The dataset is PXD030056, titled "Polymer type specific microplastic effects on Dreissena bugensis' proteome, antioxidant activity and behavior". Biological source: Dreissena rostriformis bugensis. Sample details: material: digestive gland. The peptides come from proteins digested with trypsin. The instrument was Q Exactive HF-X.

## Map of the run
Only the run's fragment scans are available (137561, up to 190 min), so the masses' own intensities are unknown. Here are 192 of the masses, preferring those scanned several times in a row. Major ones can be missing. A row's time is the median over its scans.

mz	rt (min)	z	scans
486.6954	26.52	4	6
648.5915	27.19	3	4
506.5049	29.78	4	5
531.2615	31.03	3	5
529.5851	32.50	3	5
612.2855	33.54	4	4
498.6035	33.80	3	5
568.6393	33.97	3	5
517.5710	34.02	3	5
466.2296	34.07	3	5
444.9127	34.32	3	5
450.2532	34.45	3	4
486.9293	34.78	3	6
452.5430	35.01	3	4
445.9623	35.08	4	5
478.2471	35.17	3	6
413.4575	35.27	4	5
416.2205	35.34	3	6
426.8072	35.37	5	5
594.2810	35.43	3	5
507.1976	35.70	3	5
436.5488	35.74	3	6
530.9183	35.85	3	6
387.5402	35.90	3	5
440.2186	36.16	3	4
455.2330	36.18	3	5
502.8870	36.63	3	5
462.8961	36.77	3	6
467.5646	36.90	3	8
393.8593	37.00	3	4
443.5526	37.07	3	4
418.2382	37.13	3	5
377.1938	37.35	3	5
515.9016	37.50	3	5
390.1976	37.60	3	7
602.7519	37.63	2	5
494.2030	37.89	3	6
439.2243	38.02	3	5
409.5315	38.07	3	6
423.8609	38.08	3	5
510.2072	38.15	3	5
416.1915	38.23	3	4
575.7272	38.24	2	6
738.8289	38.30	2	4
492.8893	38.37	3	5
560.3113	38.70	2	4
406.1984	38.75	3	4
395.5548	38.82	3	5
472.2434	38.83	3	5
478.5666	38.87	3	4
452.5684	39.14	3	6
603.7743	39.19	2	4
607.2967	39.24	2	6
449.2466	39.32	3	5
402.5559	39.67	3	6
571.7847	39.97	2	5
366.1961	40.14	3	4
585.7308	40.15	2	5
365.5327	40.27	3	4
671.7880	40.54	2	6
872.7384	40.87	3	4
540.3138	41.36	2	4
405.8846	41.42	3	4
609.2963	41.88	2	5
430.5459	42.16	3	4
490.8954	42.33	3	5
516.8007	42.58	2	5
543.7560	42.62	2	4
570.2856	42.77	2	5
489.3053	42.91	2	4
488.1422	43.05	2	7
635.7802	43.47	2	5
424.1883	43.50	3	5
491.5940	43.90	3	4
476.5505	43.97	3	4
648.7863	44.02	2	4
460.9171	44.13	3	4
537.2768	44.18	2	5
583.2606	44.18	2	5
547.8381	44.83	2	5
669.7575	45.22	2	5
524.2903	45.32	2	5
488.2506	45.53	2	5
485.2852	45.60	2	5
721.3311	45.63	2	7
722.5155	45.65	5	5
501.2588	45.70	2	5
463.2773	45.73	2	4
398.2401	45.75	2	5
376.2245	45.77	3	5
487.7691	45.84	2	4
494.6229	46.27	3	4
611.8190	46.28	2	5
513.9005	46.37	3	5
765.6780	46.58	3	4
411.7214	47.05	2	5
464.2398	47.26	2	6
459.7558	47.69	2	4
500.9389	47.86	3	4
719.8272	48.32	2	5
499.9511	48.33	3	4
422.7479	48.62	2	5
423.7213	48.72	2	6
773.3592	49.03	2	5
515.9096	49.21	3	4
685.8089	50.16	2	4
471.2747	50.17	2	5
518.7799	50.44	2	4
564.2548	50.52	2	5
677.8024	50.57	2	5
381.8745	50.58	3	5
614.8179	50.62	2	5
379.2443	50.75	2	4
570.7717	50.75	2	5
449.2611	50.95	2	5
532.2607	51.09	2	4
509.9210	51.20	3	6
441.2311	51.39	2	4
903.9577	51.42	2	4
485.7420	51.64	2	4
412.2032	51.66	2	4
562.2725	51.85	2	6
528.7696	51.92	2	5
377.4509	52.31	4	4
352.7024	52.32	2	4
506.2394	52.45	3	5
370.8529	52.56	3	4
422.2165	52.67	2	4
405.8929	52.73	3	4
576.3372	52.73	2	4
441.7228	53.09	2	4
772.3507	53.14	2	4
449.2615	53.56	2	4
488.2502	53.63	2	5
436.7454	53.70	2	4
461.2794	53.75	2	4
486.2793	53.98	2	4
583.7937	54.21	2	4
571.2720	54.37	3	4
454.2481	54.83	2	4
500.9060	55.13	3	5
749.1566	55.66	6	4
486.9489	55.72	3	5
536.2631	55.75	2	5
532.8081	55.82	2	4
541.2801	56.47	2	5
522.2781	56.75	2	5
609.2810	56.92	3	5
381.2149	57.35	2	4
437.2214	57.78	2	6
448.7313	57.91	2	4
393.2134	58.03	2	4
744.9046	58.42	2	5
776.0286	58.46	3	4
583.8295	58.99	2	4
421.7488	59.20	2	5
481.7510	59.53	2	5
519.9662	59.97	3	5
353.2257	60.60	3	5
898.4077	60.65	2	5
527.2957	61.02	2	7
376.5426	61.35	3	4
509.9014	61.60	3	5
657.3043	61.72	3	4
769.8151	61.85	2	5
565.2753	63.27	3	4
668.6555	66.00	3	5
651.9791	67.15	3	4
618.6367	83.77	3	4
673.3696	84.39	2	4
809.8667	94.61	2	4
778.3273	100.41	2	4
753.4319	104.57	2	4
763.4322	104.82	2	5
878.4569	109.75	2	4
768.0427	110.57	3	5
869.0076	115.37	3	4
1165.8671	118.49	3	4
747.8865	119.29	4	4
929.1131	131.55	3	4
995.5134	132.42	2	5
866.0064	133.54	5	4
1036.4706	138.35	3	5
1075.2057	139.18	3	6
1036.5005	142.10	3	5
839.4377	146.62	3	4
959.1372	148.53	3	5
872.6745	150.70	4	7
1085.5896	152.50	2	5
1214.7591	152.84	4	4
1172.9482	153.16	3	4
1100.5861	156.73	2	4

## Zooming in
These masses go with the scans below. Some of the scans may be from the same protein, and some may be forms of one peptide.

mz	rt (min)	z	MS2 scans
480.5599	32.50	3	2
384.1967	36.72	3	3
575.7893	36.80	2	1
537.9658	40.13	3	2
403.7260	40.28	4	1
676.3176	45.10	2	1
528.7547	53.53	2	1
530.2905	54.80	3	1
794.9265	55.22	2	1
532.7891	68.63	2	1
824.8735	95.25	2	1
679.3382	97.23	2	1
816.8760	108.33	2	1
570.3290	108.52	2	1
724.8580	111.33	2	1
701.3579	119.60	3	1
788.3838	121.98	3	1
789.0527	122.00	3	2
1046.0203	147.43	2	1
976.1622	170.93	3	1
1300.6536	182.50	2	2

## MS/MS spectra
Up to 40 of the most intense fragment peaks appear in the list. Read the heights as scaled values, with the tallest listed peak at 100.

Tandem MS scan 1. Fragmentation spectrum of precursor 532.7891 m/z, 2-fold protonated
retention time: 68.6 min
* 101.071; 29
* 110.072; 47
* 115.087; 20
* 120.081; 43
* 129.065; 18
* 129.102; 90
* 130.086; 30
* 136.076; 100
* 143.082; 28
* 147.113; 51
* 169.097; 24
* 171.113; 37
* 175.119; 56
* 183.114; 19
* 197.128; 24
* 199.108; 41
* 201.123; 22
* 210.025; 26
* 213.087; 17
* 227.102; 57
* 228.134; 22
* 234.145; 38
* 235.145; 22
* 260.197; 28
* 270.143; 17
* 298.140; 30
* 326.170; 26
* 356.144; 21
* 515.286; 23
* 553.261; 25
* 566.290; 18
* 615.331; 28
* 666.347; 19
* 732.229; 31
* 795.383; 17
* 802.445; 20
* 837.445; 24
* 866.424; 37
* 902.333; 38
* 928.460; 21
What each peak is: 175.119 y(1), 566.290 y(4), 837.445 y(7), 228.134 b(2), 298.140 b(3)-NH3, 136.076 immonium Y
Peptide matches:
* LNSAIIYDR 0.90

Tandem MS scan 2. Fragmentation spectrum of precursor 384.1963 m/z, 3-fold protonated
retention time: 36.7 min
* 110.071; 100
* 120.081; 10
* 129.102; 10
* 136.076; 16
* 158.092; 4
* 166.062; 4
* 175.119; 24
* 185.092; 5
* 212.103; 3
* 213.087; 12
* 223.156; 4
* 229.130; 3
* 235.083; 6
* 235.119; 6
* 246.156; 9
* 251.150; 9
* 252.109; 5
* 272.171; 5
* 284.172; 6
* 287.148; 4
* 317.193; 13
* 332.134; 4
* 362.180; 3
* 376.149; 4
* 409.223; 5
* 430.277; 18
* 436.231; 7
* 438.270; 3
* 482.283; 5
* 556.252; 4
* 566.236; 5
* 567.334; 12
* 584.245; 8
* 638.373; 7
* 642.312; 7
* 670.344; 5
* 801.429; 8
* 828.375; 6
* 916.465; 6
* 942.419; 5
What each peak is: 175.119 y(1), 246.156 y(2), 317.193 y(3), 430.277 y(4), 567.334 y(5), 284.172 y(5)^2, 638.373 y(6), 801.429 y(7), 916.465 y(8), 235.119 b(2), 584.245 b(5), 158.092 y(1)-NH3, 229.130 y(2)-NH3, 332.134 b(3)-H2O, 566.236 b(5)-H2O, 556.252 a(5), 185.092 int PD-CO, 213.087 int PD, 223.156 int HL-CO, 251.150 int HL, 376.149 int PDY, 110.071 immonium H, 136.076 immonium Y
Peptide matches:
* HPDYAHLAAR 0.99

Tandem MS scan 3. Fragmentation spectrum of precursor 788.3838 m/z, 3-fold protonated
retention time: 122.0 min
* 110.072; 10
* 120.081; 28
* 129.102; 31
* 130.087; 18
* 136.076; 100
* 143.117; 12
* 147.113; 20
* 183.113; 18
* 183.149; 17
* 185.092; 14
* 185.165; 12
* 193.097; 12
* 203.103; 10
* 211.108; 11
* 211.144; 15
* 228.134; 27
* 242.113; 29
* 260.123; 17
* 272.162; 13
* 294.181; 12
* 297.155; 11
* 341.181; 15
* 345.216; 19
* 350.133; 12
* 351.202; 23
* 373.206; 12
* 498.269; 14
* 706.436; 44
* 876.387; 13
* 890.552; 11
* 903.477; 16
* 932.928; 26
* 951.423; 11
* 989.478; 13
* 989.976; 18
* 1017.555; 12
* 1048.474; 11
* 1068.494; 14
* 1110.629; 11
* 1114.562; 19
What each peak is: 147.113 y(1), 294.181 y(2), 351.202 y(3), 498.269 y(4), 876.387 y(13)^2, 932.928 y(14)^2, 989.478 y(15)^2, 228.134 b(2), 129.102 y(1)-H2O, 130.087 y(1)-NH3, 211.108 b(2)-NH3, 297.155 b(3)-H2O, 272.162 int SAI, 120.081 immonium F, 136.076 immonium Y, 989.976 y(15)^2 M+1
Peptide matches:
* LNSAIIYDRDYTYNYFGFK 0.90

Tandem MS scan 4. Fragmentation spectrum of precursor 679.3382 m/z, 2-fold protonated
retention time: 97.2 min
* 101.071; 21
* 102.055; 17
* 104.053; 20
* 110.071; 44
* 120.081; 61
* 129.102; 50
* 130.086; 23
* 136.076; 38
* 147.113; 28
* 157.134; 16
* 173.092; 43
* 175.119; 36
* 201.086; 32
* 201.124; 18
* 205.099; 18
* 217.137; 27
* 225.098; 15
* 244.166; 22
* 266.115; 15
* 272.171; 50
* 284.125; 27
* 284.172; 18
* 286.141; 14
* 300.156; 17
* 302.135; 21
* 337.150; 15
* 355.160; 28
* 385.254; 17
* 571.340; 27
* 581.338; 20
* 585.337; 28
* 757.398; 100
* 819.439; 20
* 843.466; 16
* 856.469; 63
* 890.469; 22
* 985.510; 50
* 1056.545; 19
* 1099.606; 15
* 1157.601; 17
What each peak is: 175.119 y(1), 272.171 y(2), 385.254 y(3), 571.340 y(4), 757.398 y(6), 856.469 y(7), 985.510 y(8), 1056.545 y(9), 1157.601 y(10), 201.086 b(2), 302.135 b(3), 284.125 b(3)-H2O, 355.160 b(4)-H2O, 102.055 a(1), 173.092 a(2), 286.141 int EVG, 300.156 int AEV
Peptide matches:
* EATAEVGEWIPR 0.99

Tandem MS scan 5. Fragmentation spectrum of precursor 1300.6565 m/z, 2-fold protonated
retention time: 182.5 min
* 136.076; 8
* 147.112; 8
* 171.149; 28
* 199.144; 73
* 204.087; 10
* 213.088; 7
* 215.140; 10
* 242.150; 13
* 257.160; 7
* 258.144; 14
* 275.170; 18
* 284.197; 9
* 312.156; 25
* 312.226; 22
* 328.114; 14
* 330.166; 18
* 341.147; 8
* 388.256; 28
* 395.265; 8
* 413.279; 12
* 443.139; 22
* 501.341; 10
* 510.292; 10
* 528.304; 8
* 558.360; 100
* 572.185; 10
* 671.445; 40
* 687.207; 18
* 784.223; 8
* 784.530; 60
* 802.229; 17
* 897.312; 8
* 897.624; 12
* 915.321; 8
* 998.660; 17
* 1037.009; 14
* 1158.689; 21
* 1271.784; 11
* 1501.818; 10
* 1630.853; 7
What each peak is: 147.112 y(1), 275.170 y(2), 388.256 y(3), 501.341 y(4), 558.360 y(5), 671.445 y(6), 784.530 y(7), 897.624 y(8), 998.660 y(9), 1158.689 y(10), 1271.784 y(11), 1501.818 y(13), 1630.853 y(14), 1037.009 y(18)^2, 199.144 b(2), 312.226 b(3), 413.279 b(4), 528.304 b(5), 257.160 y(2)-H2O, 258.144 y(2)-NH3, 395.265 b(4)-H2O, 510.292 b(5)-H2O, 171.149 a(2), 213.088 int DP, 215.140 int LT, 242.150 int LQ, 284.197 int LIG, 312.156 int LTD-H2O, 328.114 int DPD, 330.166 int LTD, 443.139 int DPDD, 572.185 int PDDDE, 687.207 int PDDDED
Peptide matches:
* VVLTDPDDDEDDLC[+57.0215]TILIGLLQK 0.99

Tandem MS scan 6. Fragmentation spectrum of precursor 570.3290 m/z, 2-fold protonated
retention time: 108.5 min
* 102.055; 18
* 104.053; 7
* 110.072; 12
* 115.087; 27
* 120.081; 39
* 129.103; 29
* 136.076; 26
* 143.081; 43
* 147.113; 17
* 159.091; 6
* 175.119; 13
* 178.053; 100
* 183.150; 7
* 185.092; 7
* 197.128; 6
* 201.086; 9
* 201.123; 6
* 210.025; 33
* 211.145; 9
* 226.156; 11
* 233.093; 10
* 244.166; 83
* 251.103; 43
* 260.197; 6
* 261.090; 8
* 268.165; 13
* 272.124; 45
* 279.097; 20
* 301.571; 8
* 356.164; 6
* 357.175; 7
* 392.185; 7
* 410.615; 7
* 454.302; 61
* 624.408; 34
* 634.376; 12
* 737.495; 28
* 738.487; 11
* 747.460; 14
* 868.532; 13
What each peak is: 147.113 y(1), 244.166 y(2), 454.302 y(4), 624.408 y(6), 737.495 y(7), 868.532 y(8), 143.081 b(2), 272.124 b(3), 129.103 y(1)-H2O, 226.156 y(2)-H2O, 115.087 a(2), 183.150 int IP-CO, 201.086 int AE, 211.145 int IP, 233.093 int EM-CO, 261.090 int EM, 268.165 int GIP, 102.055 immonium E, 104.053 immonium M
Peptide matches:
* AAEMLGIPLPK 0.99

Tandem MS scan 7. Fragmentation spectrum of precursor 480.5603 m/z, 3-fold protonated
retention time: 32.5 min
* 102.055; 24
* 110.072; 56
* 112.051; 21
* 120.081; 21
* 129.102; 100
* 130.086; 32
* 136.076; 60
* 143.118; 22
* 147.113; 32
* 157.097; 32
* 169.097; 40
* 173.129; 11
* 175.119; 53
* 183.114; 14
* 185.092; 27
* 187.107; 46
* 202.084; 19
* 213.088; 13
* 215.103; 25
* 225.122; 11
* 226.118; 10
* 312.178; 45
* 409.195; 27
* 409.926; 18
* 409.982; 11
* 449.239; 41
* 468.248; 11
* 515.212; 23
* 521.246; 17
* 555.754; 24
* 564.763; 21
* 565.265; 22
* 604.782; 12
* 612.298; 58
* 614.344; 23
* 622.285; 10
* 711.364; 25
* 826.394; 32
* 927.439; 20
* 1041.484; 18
What each peak is: -
Peptide matches: unidentified

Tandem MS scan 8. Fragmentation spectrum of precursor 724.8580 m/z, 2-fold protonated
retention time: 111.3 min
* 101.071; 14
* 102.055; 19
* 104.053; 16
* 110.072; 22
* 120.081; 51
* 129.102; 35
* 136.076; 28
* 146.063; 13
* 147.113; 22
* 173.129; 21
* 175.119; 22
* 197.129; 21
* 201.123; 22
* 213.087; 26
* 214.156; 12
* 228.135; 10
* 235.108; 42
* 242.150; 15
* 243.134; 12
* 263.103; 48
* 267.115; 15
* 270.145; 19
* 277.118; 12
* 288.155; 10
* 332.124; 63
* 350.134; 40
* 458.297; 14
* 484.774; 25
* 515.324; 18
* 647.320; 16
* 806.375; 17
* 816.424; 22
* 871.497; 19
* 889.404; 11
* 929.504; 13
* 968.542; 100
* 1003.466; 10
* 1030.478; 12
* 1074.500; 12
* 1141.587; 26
What each peak is: 147.113 y(1), 458.297 y(4), 515.324 y(5), 871.497 y(9), 968.542 y(10), 484.774 y(10)^2, 263.103 b(2), 350.134 b(3), 129.102 y(1)-H2O, 332.124 b(3)-H2O, 235.108 a(2), 243.134 int EL, 102.055 immonium E, 104.053 immonium M, 120.081 immonium F
Peptide matches:
* DFSMPGGELGPTLK 0.99

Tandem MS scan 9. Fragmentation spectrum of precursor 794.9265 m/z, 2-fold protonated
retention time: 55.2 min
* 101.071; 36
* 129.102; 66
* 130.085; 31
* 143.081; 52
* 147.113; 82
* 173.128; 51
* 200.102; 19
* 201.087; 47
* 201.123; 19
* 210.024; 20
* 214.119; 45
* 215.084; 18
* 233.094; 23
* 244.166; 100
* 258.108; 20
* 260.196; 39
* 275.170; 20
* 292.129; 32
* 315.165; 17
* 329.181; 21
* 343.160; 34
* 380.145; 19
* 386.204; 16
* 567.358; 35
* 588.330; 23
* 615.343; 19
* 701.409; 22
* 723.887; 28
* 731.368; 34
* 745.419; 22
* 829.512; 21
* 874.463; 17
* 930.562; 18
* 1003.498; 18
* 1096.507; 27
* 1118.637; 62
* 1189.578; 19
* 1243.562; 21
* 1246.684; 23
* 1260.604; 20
What each peak is: 147.113 y(1), 260.196 y(2), 588.330 y(5), 701.409 y(6), 829.512 y(7), 930.562 y(8), 1118.637 y(10), 1246.684 y(11), 723.887 y(13)^2, 143.081 b(2), 214.119 b(3), 343.160 b(4), 129.102 y(1)-H2O, 130.085 y(1)-NH3, 615.343 y(11)-NH3^2, 315.165 a(4), 101.071 immonium Q
Peptide matches:
* AAAEQSTTKLEQAIK 0.99

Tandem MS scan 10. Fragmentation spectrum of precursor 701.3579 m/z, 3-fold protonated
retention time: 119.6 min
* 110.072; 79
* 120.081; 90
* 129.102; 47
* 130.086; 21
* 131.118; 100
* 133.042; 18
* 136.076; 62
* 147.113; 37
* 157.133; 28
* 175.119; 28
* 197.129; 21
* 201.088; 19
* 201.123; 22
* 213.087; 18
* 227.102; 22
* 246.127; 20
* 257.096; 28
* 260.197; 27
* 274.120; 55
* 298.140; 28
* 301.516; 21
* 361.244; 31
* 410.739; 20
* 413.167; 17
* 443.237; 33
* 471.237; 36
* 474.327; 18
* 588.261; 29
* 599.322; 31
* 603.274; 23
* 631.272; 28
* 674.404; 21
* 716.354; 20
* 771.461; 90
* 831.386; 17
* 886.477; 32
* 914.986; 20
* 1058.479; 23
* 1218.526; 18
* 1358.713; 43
What each peak is: 147.113 y(1), 260.197 y(2), 361.244 y(3), 474.327 y(4), 674.404 y(6), 771.461 y(7), 886.477 y(8), 1358.713 y(12), 914.986 y(16)^2, 274.120 b(2), 129.102 y(1)-H2O, 130.086 y(1)-NH3, 246.127 a(2), 201.088 int AE, 213.087 int DP, 227.102 int PE, 298.140 int PAE, 413.167 int DPAE, 471.237 int YGLH, 588.261 int PEFVD, 110.072 immonium H, 120.081 immonium F, 133.042 immonium C(cam), 136.076 immonium Y
Peptide matches:
* LC[+57.0215]YGLHPEFVDPAEITLK 0.99

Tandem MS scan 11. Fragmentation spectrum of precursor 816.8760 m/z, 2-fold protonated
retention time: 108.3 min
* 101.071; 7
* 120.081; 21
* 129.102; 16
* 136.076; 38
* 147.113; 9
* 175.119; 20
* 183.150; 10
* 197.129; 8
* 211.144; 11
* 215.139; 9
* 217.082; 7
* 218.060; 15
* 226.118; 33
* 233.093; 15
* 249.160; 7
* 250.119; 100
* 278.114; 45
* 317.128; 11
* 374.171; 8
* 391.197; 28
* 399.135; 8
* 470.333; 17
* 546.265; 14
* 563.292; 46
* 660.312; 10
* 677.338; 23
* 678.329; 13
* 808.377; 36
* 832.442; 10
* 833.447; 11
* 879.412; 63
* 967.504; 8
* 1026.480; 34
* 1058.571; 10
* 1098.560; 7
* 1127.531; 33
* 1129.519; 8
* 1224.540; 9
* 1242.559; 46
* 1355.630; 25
What each peak is: 175.119 y(1), 563.292 y(4), 677.338 y(5), 808.377 y(6), 879.412 y(7), 1026.480 y(8), 1127.531 y(9), 1242.559 y(10), 1355.630 y(11), 678.329 y(11)^2, 278.114 b(2), 391.197 b(3), 546.265 y(4)-NH3, 660.312 y(5)-NH3, 1224.540 y(10)-H2O, 374.171 b(3)-NH3, 250.119 a(2), 217.082 int DT, 226.118 int PQ, 317.128 int AMN, 101.071 immonium Q, 120.081 immonium F, 136.076 immonium Y
Peptide matches:
* NYLDTFAMNPQYR 0.99

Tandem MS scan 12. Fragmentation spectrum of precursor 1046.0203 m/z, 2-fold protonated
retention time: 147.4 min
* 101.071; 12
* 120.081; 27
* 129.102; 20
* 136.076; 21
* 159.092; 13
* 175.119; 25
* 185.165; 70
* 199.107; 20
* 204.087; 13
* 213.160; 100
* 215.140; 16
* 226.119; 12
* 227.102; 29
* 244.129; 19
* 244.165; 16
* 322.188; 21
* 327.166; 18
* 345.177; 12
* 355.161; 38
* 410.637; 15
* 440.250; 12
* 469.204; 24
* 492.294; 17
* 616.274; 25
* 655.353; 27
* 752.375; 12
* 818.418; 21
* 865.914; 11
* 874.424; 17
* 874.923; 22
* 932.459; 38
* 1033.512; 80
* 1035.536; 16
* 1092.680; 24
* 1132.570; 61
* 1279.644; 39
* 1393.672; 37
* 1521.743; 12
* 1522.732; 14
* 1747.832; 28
What each peak is: 175.119 y(1), 322.188 y(2), 492.294 y(4), 655.353 y(5), 818.418 y(6), 932.459 y(7), 1033.512 y(8), 213.160 b(2), 185.165 a(2), 199.107 int PE-CO, 227.102 int PE, 355.161 int PEQ, 469.204 int PEQN, 616.274 int PEQNF, 101.071 immonium Q, 120.081 immonium F, 136.076 immonium Y
Peptide matches:
* VIVPEQNFETNYYGIFR via the M+2 peak 0.45
* VIVPEQN[+0.9840]FETNYYGIFR via the M+1 peak 0.45
* VIVPEQ[+0.9840]NFETNYYGIFR via the M+1 peak 0.10
A deamidated peptide is hard to tell from a heavier isotope of the unmodified one.

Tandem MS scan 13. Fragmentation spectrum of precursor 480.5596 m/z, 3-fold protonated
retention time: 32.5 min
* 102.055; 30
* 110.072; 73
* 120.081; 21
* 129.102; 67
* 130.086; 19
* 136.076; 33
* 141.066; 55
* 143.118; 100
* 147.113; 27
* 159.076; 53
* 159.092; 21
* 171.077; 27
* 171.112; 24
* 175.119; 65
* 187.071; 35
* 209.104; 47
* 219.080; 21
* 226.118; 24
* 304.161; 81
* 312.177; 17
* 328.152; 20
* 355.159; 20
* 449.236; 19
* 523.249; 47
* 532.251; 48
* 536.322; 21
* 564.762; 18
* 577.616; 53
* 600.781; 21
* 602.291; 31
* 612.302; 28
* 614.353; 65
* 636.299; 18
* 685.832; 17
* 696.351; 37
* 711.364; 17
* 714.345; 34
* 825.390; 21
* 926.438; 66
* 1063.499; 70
What each peak is: -
Peptide matches: not identified

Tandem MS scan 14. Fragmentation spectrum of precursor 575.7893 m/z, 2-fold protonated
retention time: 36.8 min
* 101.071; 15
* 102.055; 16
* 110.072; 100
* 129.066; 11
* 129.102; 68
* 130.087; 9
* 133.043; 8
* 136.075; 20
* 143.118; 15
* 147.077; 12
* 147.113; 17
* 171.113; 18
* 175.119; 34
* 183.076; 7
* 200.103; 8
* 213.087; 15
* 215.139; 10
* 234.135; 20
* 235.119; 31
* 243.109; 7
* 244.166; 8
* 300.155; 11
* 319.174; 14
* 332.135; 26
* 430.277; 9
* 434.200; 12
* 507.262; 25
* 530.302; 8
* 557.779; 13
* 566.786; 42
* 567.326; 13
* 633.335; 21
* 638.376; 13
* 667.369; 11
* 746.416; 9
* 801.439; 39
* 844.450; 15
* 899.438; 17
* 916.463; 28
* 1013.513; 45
Same neutral mass as scan 2, in a different charge state and at about the same time. Shared peaks include that scan's b(2), y(1), y(4), y(6), y(7) and y(8).
What each peak is: 175.119 y(1), 430.277 y(4), 638.376 y(6), 801.439 y(7), 916.463 y(8), 1013.513 y(9), 507.262 y(9)^2, 235.119 b(2), 899.438 y(8)-NH3, 332.135 b(3)-H2O, 566.786 parent-H2O^2, 213.087 int PD, 110.072 immonium H, 136.075 immonium Y
Peptide matches:
* HPDYAHLAAR 0.99
Likely co-fragmented peptide: SSQEC[+57.0215]EQEIAKDSGR, 3+, precursor 575.25. Ions: 319.174 y(3), 434.200 y(4), 633.335 y(6), 746.416 y(7)

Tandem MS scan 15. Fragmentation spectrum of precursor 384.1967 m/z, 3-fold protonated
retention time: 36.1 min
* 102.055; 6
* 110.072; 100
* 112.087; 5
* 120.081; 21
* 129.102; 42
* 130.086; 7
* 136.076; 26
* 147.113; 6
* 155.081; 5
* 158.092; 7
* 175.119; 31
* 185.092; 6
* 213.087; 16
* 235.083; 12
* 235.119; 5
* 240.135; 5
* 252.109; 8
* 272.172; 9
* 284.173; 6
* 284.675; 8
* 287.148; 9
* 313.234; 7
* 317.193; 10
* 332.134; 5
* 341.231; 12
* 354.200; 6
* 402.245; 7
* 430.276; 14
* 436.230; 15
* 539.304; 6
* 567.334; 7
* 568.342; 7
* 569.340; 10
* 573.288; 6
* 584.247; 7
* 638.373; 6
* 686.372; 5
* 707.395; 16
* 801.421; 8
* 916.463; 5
The same precursor as scan 2. Shared peaks include scan 2's b(5), y(1), y(3), y(4), y(5), y(5)^2, y(6) and y(8).
What each peak is: 175.119 y(1), 317.193 y(3), 430.276 y(4), 567.334 y(5), 284.173 y(5)^2, 638.373 y(6), 916.463 y(8), 235.119 b(2), 584.247 b(5), 158.092 y(1)-NH3, 332.134 b(3)-H2O, 185.092 int PD-CO, 213.087 int PD, 110.072 immonium H, 112.087 immonium R-NH3, 136.076 immonium Y
Peptide matches:
* HPDYAHLAAR 0.99

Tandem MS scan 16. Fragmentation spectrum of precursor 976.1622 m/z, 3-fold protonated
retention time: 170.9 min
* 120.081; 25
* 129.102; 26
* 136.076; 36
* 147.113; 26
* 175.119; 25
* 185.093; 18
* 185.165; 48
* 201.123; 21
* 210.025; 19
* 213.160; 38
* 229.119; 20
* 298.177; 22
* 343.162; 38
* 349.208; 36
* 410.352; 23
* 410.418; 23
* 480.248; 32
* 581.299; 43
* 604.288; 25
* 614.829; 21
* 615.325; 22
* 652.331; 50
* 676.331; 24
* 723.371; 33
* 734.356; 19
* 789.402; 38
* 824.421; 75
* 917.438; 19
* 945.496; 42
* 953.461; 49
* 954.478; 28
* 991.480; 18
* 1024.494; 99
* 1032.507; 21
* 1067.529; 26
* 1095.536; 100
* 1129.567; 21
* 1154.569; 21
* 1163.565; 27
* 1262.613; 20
What each peak is: 147.113 y(1), 349.208 y(3), 480.248 y(4), 581.299 y(5), 652.331 y(6), 723.371 y(7), 824.421 y(8), 953.461 y(9), 1024.494 y(10), 1095.536 y(11), 213.160 b(2), 945.496 b(9), 129.102 y(1)-H2O, 185.165 a(2), 201.123 int VT, 229.119 int IN[+0.9840], 343.162 int LDN, 136.076 immonium Y
Peptide matches:
* VIN[+0.9840]GLYQGVTTVELDNLAAETAATMTTK via the M+1 peak 0.80
* VINGLYQGVTTVELDN[+0.9840]LAAETAATMTTK via the M+1 peak 0.05

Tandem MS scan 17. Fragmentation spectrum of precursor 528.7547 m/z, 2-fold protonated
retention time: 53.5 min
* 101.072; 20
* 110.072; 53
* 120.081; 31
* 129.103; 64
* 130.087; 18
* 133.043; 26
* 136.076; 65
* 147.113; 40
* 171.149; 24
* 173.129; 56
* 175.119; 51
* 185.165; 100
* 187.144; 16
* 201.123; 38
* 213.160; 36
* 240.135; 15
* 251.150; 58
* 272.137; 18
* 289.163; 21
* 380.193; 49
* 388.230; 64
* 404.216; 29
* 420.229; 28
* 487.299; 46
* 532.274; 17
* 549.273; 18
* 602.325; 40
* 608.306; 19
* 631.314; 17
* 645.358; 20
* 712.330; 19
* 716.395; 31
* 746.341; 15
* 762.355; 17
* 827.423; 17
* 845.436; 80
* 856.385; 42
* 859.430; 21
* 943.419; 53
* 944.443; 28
What each peak is: 147.113 y(1), 420.229 y(3), 549.273 y(4), 712.330 y(5), 856.385 y(7), 943.419 y(8), 201.123 b(2), 129.103 y(1)-H2O, 130.087 y(1)-NH3, 240.135 b(3)-H2O, 173.129 a(2), 133.043 immonium C(cam), 136.076 immonium Y
Peptide matches:
* LSGSYEC[+57.0215]LK 0.99

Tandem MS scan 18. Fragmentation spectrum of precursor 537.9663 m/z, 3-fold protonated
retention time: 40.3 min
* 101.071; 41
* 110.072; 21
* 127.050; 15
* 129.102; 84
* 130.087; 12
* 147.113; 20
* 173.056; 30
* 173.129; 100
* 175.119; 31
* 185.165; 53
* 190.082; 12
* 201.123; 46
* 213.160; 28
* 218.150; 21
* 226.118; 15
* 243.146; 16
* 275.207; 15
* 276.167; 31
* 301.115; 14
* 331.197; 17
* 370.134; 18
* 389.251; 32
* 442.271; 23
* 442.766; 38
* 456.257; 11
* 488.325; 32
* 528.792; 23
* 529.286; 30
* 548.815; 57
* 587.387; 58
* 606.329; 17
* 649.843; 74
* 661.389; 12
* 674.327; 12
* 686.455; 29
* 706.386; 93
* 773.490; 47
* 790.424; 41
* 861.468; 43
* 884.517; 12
What each peak is: 175.119 y(1), 276.167 y(2), 456.257 y(8)^2, 548.815 y(10)^2, 606.329 y(11)^2, 649.843 y(12)^2, 706.386 y(13)^2, 201.123 b(2), 173.129 a(2), 243.146 int GKG
Peptide matches:
* TVISDGKGPPRVETR 0.99

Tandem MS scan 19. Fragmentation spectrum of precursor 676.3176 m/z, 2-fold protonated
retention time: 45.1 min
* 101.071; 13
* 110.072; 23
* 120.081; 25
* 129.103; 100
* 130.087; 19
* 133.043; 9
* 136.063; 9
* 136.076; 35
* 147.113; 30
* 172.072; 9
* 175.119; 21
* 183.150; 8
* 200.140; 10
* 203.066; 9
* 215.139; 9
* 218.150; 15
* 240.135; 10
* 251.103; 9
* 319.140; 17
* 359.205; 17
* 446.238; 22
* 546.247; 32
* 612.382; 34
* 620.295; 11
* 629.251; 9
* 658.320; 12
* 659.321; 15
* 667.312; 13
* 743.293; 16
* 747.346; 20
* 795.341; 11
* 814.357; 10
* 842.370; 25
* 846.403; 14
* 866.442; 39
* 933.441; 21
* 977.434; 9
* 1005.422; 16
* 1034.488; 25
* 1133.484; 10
What each peak is: -
Peptide matches: unassigned

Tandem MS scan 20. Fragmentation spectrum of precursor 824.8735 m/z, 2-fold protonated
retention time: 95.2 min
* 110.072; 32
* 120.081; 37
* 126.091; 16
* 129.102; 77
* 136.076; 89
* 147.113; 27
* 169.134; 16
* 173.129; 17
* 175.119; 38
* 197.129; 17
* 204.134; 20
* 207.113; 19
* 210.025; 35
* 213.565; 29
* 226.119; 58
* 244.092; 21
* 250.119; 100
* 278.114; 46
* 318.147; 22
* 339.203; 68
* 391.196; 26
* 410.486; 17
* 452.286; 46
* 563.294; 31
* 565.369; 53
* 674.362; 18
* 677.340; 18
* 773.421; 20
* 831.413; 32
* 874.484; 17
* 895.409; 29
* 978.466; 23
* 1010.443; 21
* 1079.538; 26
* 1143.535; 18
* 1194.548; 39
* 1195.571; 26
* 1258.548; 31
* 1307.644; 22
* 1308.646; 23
Relative to scan 11, the neutral mass is about 16.00 Da heavier. Shared peaks include that scan's b(2), b(3), y(1), y(4) and y(5). Moved by the same mass: that scan's y(7) to 895.409, y(9) to 1143.535, y(10) to 1258.548.
What each peak is: 175.119 y(1), 563.294 y(4), 677.340 y(5), 895.409 y(7), 1143.535 y(9), 1258.548 y(10), 278.114 b(2), 391.196 b(3), 831.413 y(7)-CH4SO, 1194.548 y(10)-CH4SO, 1307.644 y(11)-CH4SO, 250.119 a(2), 120.081 immonium F, 136.076 immonium Y, 1308.646 y(11)-CH4SO M+1
Peptide matches:
* NYLDTFAM[+15.9949]NPQYR 0.99

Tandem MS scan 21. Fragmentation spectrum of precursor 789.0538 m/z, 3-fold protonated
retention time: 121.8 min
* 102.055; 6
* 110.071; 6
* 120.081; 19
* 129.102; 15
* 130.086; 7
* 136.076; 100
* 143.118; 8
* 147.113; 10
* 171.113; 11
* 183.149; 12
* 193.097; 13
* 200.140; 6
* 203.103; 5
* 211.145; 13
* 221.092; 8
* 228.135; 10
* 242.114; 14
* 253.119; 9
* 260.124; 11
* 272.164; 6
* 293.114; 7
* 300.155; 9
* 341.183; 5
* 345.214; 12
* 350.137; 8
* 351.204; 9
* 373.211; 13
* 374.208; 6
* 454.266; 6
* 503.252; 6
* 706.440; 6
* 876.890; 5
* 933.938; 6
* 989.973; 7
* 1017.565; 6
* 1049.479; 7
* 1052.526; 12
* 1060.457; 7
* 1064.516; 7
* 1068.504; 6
What each peak is: 147.113 y(1), 351.204 y(3), 1068.504 y(17)^2, 228.135 b(2), 129.102 y(1)-H2O, 130.086 y(1)-NH3, 200.140 a(2), 120.081 immonium F, 136.076 immonium Y
Peptide matches:
* LNSAIIYDRDYTYNYFGFK via the M+2 peak 0.50

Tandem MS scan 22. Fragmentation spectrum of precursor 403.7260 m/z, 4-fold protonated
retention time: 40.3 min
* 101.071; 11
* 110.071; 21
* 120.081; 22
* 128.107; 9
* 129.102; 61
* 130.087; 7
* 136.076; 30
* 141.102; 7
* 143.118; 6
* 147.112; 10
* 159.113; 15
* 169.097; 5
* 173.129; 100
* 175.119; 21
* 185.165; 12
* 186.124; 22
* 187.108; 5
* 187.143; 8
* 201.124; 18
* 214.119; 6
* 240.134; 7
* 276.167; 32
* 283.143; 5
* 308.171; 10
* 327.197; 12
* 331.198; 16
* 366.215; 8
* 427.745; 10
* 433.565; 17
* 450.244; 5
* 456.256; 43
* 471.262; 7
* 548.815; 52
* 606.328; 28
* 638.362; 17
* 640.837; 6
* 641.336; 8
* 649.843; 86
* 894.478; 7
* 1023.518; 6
The same neutral mass as scan 18, in a different charge state and at about the same time. Recurring here: scan 18's b(2), y(1), y(2), y(8)^2, y(10)^2, y(11)^2 and y(12)^2.
What each peak is: 175.119 y(1), 276.167 y(2), 427.745 y(7)^2, 456.256 y(8)^2, 548.815 y(10)^2, 366.215 y(10)^3, 606.328 y(11)^2, 649.843 y(12)^2, 433.565 y(12)^3, 471.262 y(13)^3, 201.124 b(2), 894.478 y(8)-NH3, 640.837 y(12)-H2O^2, 641.336 y(12)-NH3^2, 173.129 a(2), 186.124 int GK
Peptide matches:
* TVISDGKGPPRVETR 0.99

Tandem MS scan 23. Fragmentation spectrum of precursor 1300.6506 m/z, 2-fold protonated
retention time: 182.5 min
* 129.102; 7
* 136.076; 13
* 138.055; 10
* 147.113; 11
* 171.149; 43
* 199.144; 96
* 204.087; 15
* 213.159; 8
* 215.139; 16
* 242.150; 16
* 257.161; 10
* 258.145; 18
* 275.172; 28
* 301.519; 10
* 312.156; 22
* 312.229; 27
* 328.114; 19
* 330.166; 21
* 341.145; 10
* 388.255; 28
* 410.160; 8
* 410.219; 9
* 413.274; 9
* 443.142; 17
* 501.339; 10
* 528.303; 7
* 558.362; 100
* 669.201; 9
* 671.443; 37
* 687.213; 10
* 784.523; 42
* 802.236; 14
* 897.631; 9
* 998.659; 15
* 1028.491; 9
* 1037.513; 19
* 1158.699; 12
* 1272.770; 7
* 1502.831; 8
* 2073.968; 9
The same precursor as scan 5 and at about the same time. The peaks in common include scan 5's y(2), y(3), y(4), y(5), y(6), y(7), y(9) and y(10).
What each peak is: 147.113 y(1), 275.172 y(2), 388.255 y(3), 501.339 y(4), 558.362 y(5), 671.443 y(6), 784.523 y(7), 998.659 y(9), 1158.699 y(10), 199.144 b(2), 312.229 b(3), 413.274 b(4), 528.303 b(5), 129.102 y(1)-H2O, 257.161 y(2)-H2O, 258.145 y(2)-NH3, 1028.491 y(18)-NH3^2, 171.149 a(2), 213.159 int VL, 215.139 int LT, 242.150 int LQ, 312.156 int LTD-H2O, 328.114 int DPD, 330.166 int LTD, 443.142 int DPDD, 687.213 int PDDDED
Peptide matches:
* VVLTDPDDDEDDLC[+57.0215]TILIGLLQK 0.99

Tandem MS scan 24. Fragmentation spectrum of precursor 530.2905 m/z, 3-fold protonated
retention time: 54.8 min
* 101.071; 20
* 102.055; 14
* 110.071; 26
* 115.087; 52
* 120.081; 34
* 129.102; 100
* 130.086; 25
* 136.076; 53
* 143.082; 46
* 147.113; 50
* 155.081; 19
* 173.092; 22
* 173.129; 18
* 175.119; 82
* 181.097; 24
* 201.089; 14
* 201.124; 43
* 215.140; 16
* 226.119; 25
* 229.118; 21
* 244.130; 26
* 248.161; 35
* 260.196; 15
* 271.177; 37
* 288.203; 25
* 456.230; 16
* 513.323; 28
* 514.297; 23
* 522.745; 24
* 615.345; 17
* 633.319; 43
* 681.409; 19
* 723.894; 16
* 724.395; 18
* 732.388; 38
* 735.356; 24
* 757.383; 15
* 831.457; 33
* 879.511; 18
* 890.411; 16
Same neutral mass as scan 9, at another charge and at about the same time. Recurring here: that scan's b(2), y(1), y(2) and y(13)^2.
What each peak is: 147.113 y(1), 260.196 y(2), 723.894 y(13)^2, 143.082 b(2), 129.102 y(1)-H2O, 130.086 y(1)-NH3, 615.345 y(11)-NH3^2, 115.087 a(2), 101.071 immonium Q, 102.055 immonium E, 724.395 y(13)^2 M+1
Peptide matches:
* AAAEQSTTKLEQAIK 0.60

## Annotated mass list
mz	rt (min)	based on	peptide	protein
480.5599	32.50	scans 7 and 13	no label	-
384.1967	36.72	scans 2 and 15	HPDYAHLAAR	Ribonucleoside-diphosphate reductase large subunit (A0A9D4QKL4)
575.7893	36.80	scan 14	HPDYAHLAAR	Ribonucleoside-diphosphate reductase large subunit (A0A9D4QKL4)
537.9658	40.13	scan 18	TVISDGKGPPRVETR	Calpain catalytic domain-containing protein (A0A9D4LEW5)
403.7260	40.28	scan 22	TVISDGKGPPRVETR	Calpain catalytic domain-containing protein (A0A9D4LEW5)
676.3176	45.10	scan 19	no label	-
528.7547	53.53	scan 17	LSGSYEC[+57.0215]LK	Calpain catalytic domain-containing protein (A0A9D4LEW5)
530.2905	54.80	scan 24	AAAEQSTTKLEQAIK (uncertain)	Uncharacterized protein (A0A9D4H2K2), if the peptide is right
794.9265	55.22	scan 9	AAAEQSTTKLEQAIK	Uncharacterized protein (A0A9D4H2K2)
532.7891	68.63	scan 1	LNSAIIYDR	Ribonucleoside-diphosphate reductase large subunit (A0A9D4QKL4)
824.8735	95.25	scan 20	NYLDTFAM[+15.9949]NPQYR	Calpain catalytic domain-containing protein (A0A9D4LEW5)
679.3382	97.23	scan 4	EATAEVGEWIPR	Calpain catalytic domain-containing protein (A0A9D4LEW5)
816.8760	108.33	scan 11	NYLDTFAMNPQYR	Calpain catalytic domain-containing protein (A0A9D4LEW5)
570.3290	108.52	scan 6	AAEMLGIPLPK	Uncharacterized protein (A0A9D4H2K2)
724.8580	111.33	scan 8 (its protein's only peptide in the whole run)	DFSMPGGELGPTLK	long-chain-fatty-acid--CoA ligase (A0A9D4K143) (rests on one peptide)
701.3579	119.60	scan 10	LC[+57.0215]YGLHPEFVDPAEITLK	Ribonucleoside-diphosphate reductase large subunit (A0A9D4QKL4)
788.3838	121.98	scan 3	LNSAIIYDRDYTYNYFGFK	Ribonucleoside-diphosphate reductase large subunit (A0A9D4QKL4)
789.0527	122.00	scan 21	LNSAIIYDRDYTYNYFGFK via the M+2 peak (uncertain)	Ribonucleoside-diphosphate reductase large subunit (A0A9D4QKL4), if the peptide is right
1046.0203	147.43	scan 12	VIVPEQNFETNYYGIFR via the M+2 peak (uncertain)	Calpain catalytic domain-containing protein (A0A9D4LEW5)
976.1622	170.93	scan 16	VIN[+0.9840]GLYQGVTTVELDNLAAETAATMTTK via the M+1 peak (uncertain)	Ribonucleoside-diphosphate reductase large subunit (A0A9D4QKL4)
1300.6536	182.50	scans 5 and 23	VVLTDPDDDEDDLC[+57.0215]TILIGLLQK	Calpain catalytic domain-containing protein (A0A9D4LEW5)

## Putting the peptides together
- Scans 1, 2, 3, 10, 14, 15 and 16: 5 peptides of Ribonucleoside-diphosphate reductase large subunit (DPMN_107121, A0A9D4QKL4, Dreissena polymorpha). These scans cover residues 25-80 and 131-149 of its 216 residues. Scan 21 may belong here too.
- Scans 4, 5, 11, 12, 17, 18, 20, 22 and 23: 6 peptides of Calpain catalytic domain-containing protein (DPMN_099114, A0A9D4LEW5, Dreissena polymorpha). These scans cover residues 11-25, 191-207, 255-263, 433-444 and 452-487 of its 511 residues.
- Scans 6 and 9: 2 peptides of Uncharacterized protein (DPMN_127737, A0A9D4H2K2, Dreissena polymorpha). These scans cover residues 219-233 and 368-378 of its 383 residues. Scan 24 may belong here too.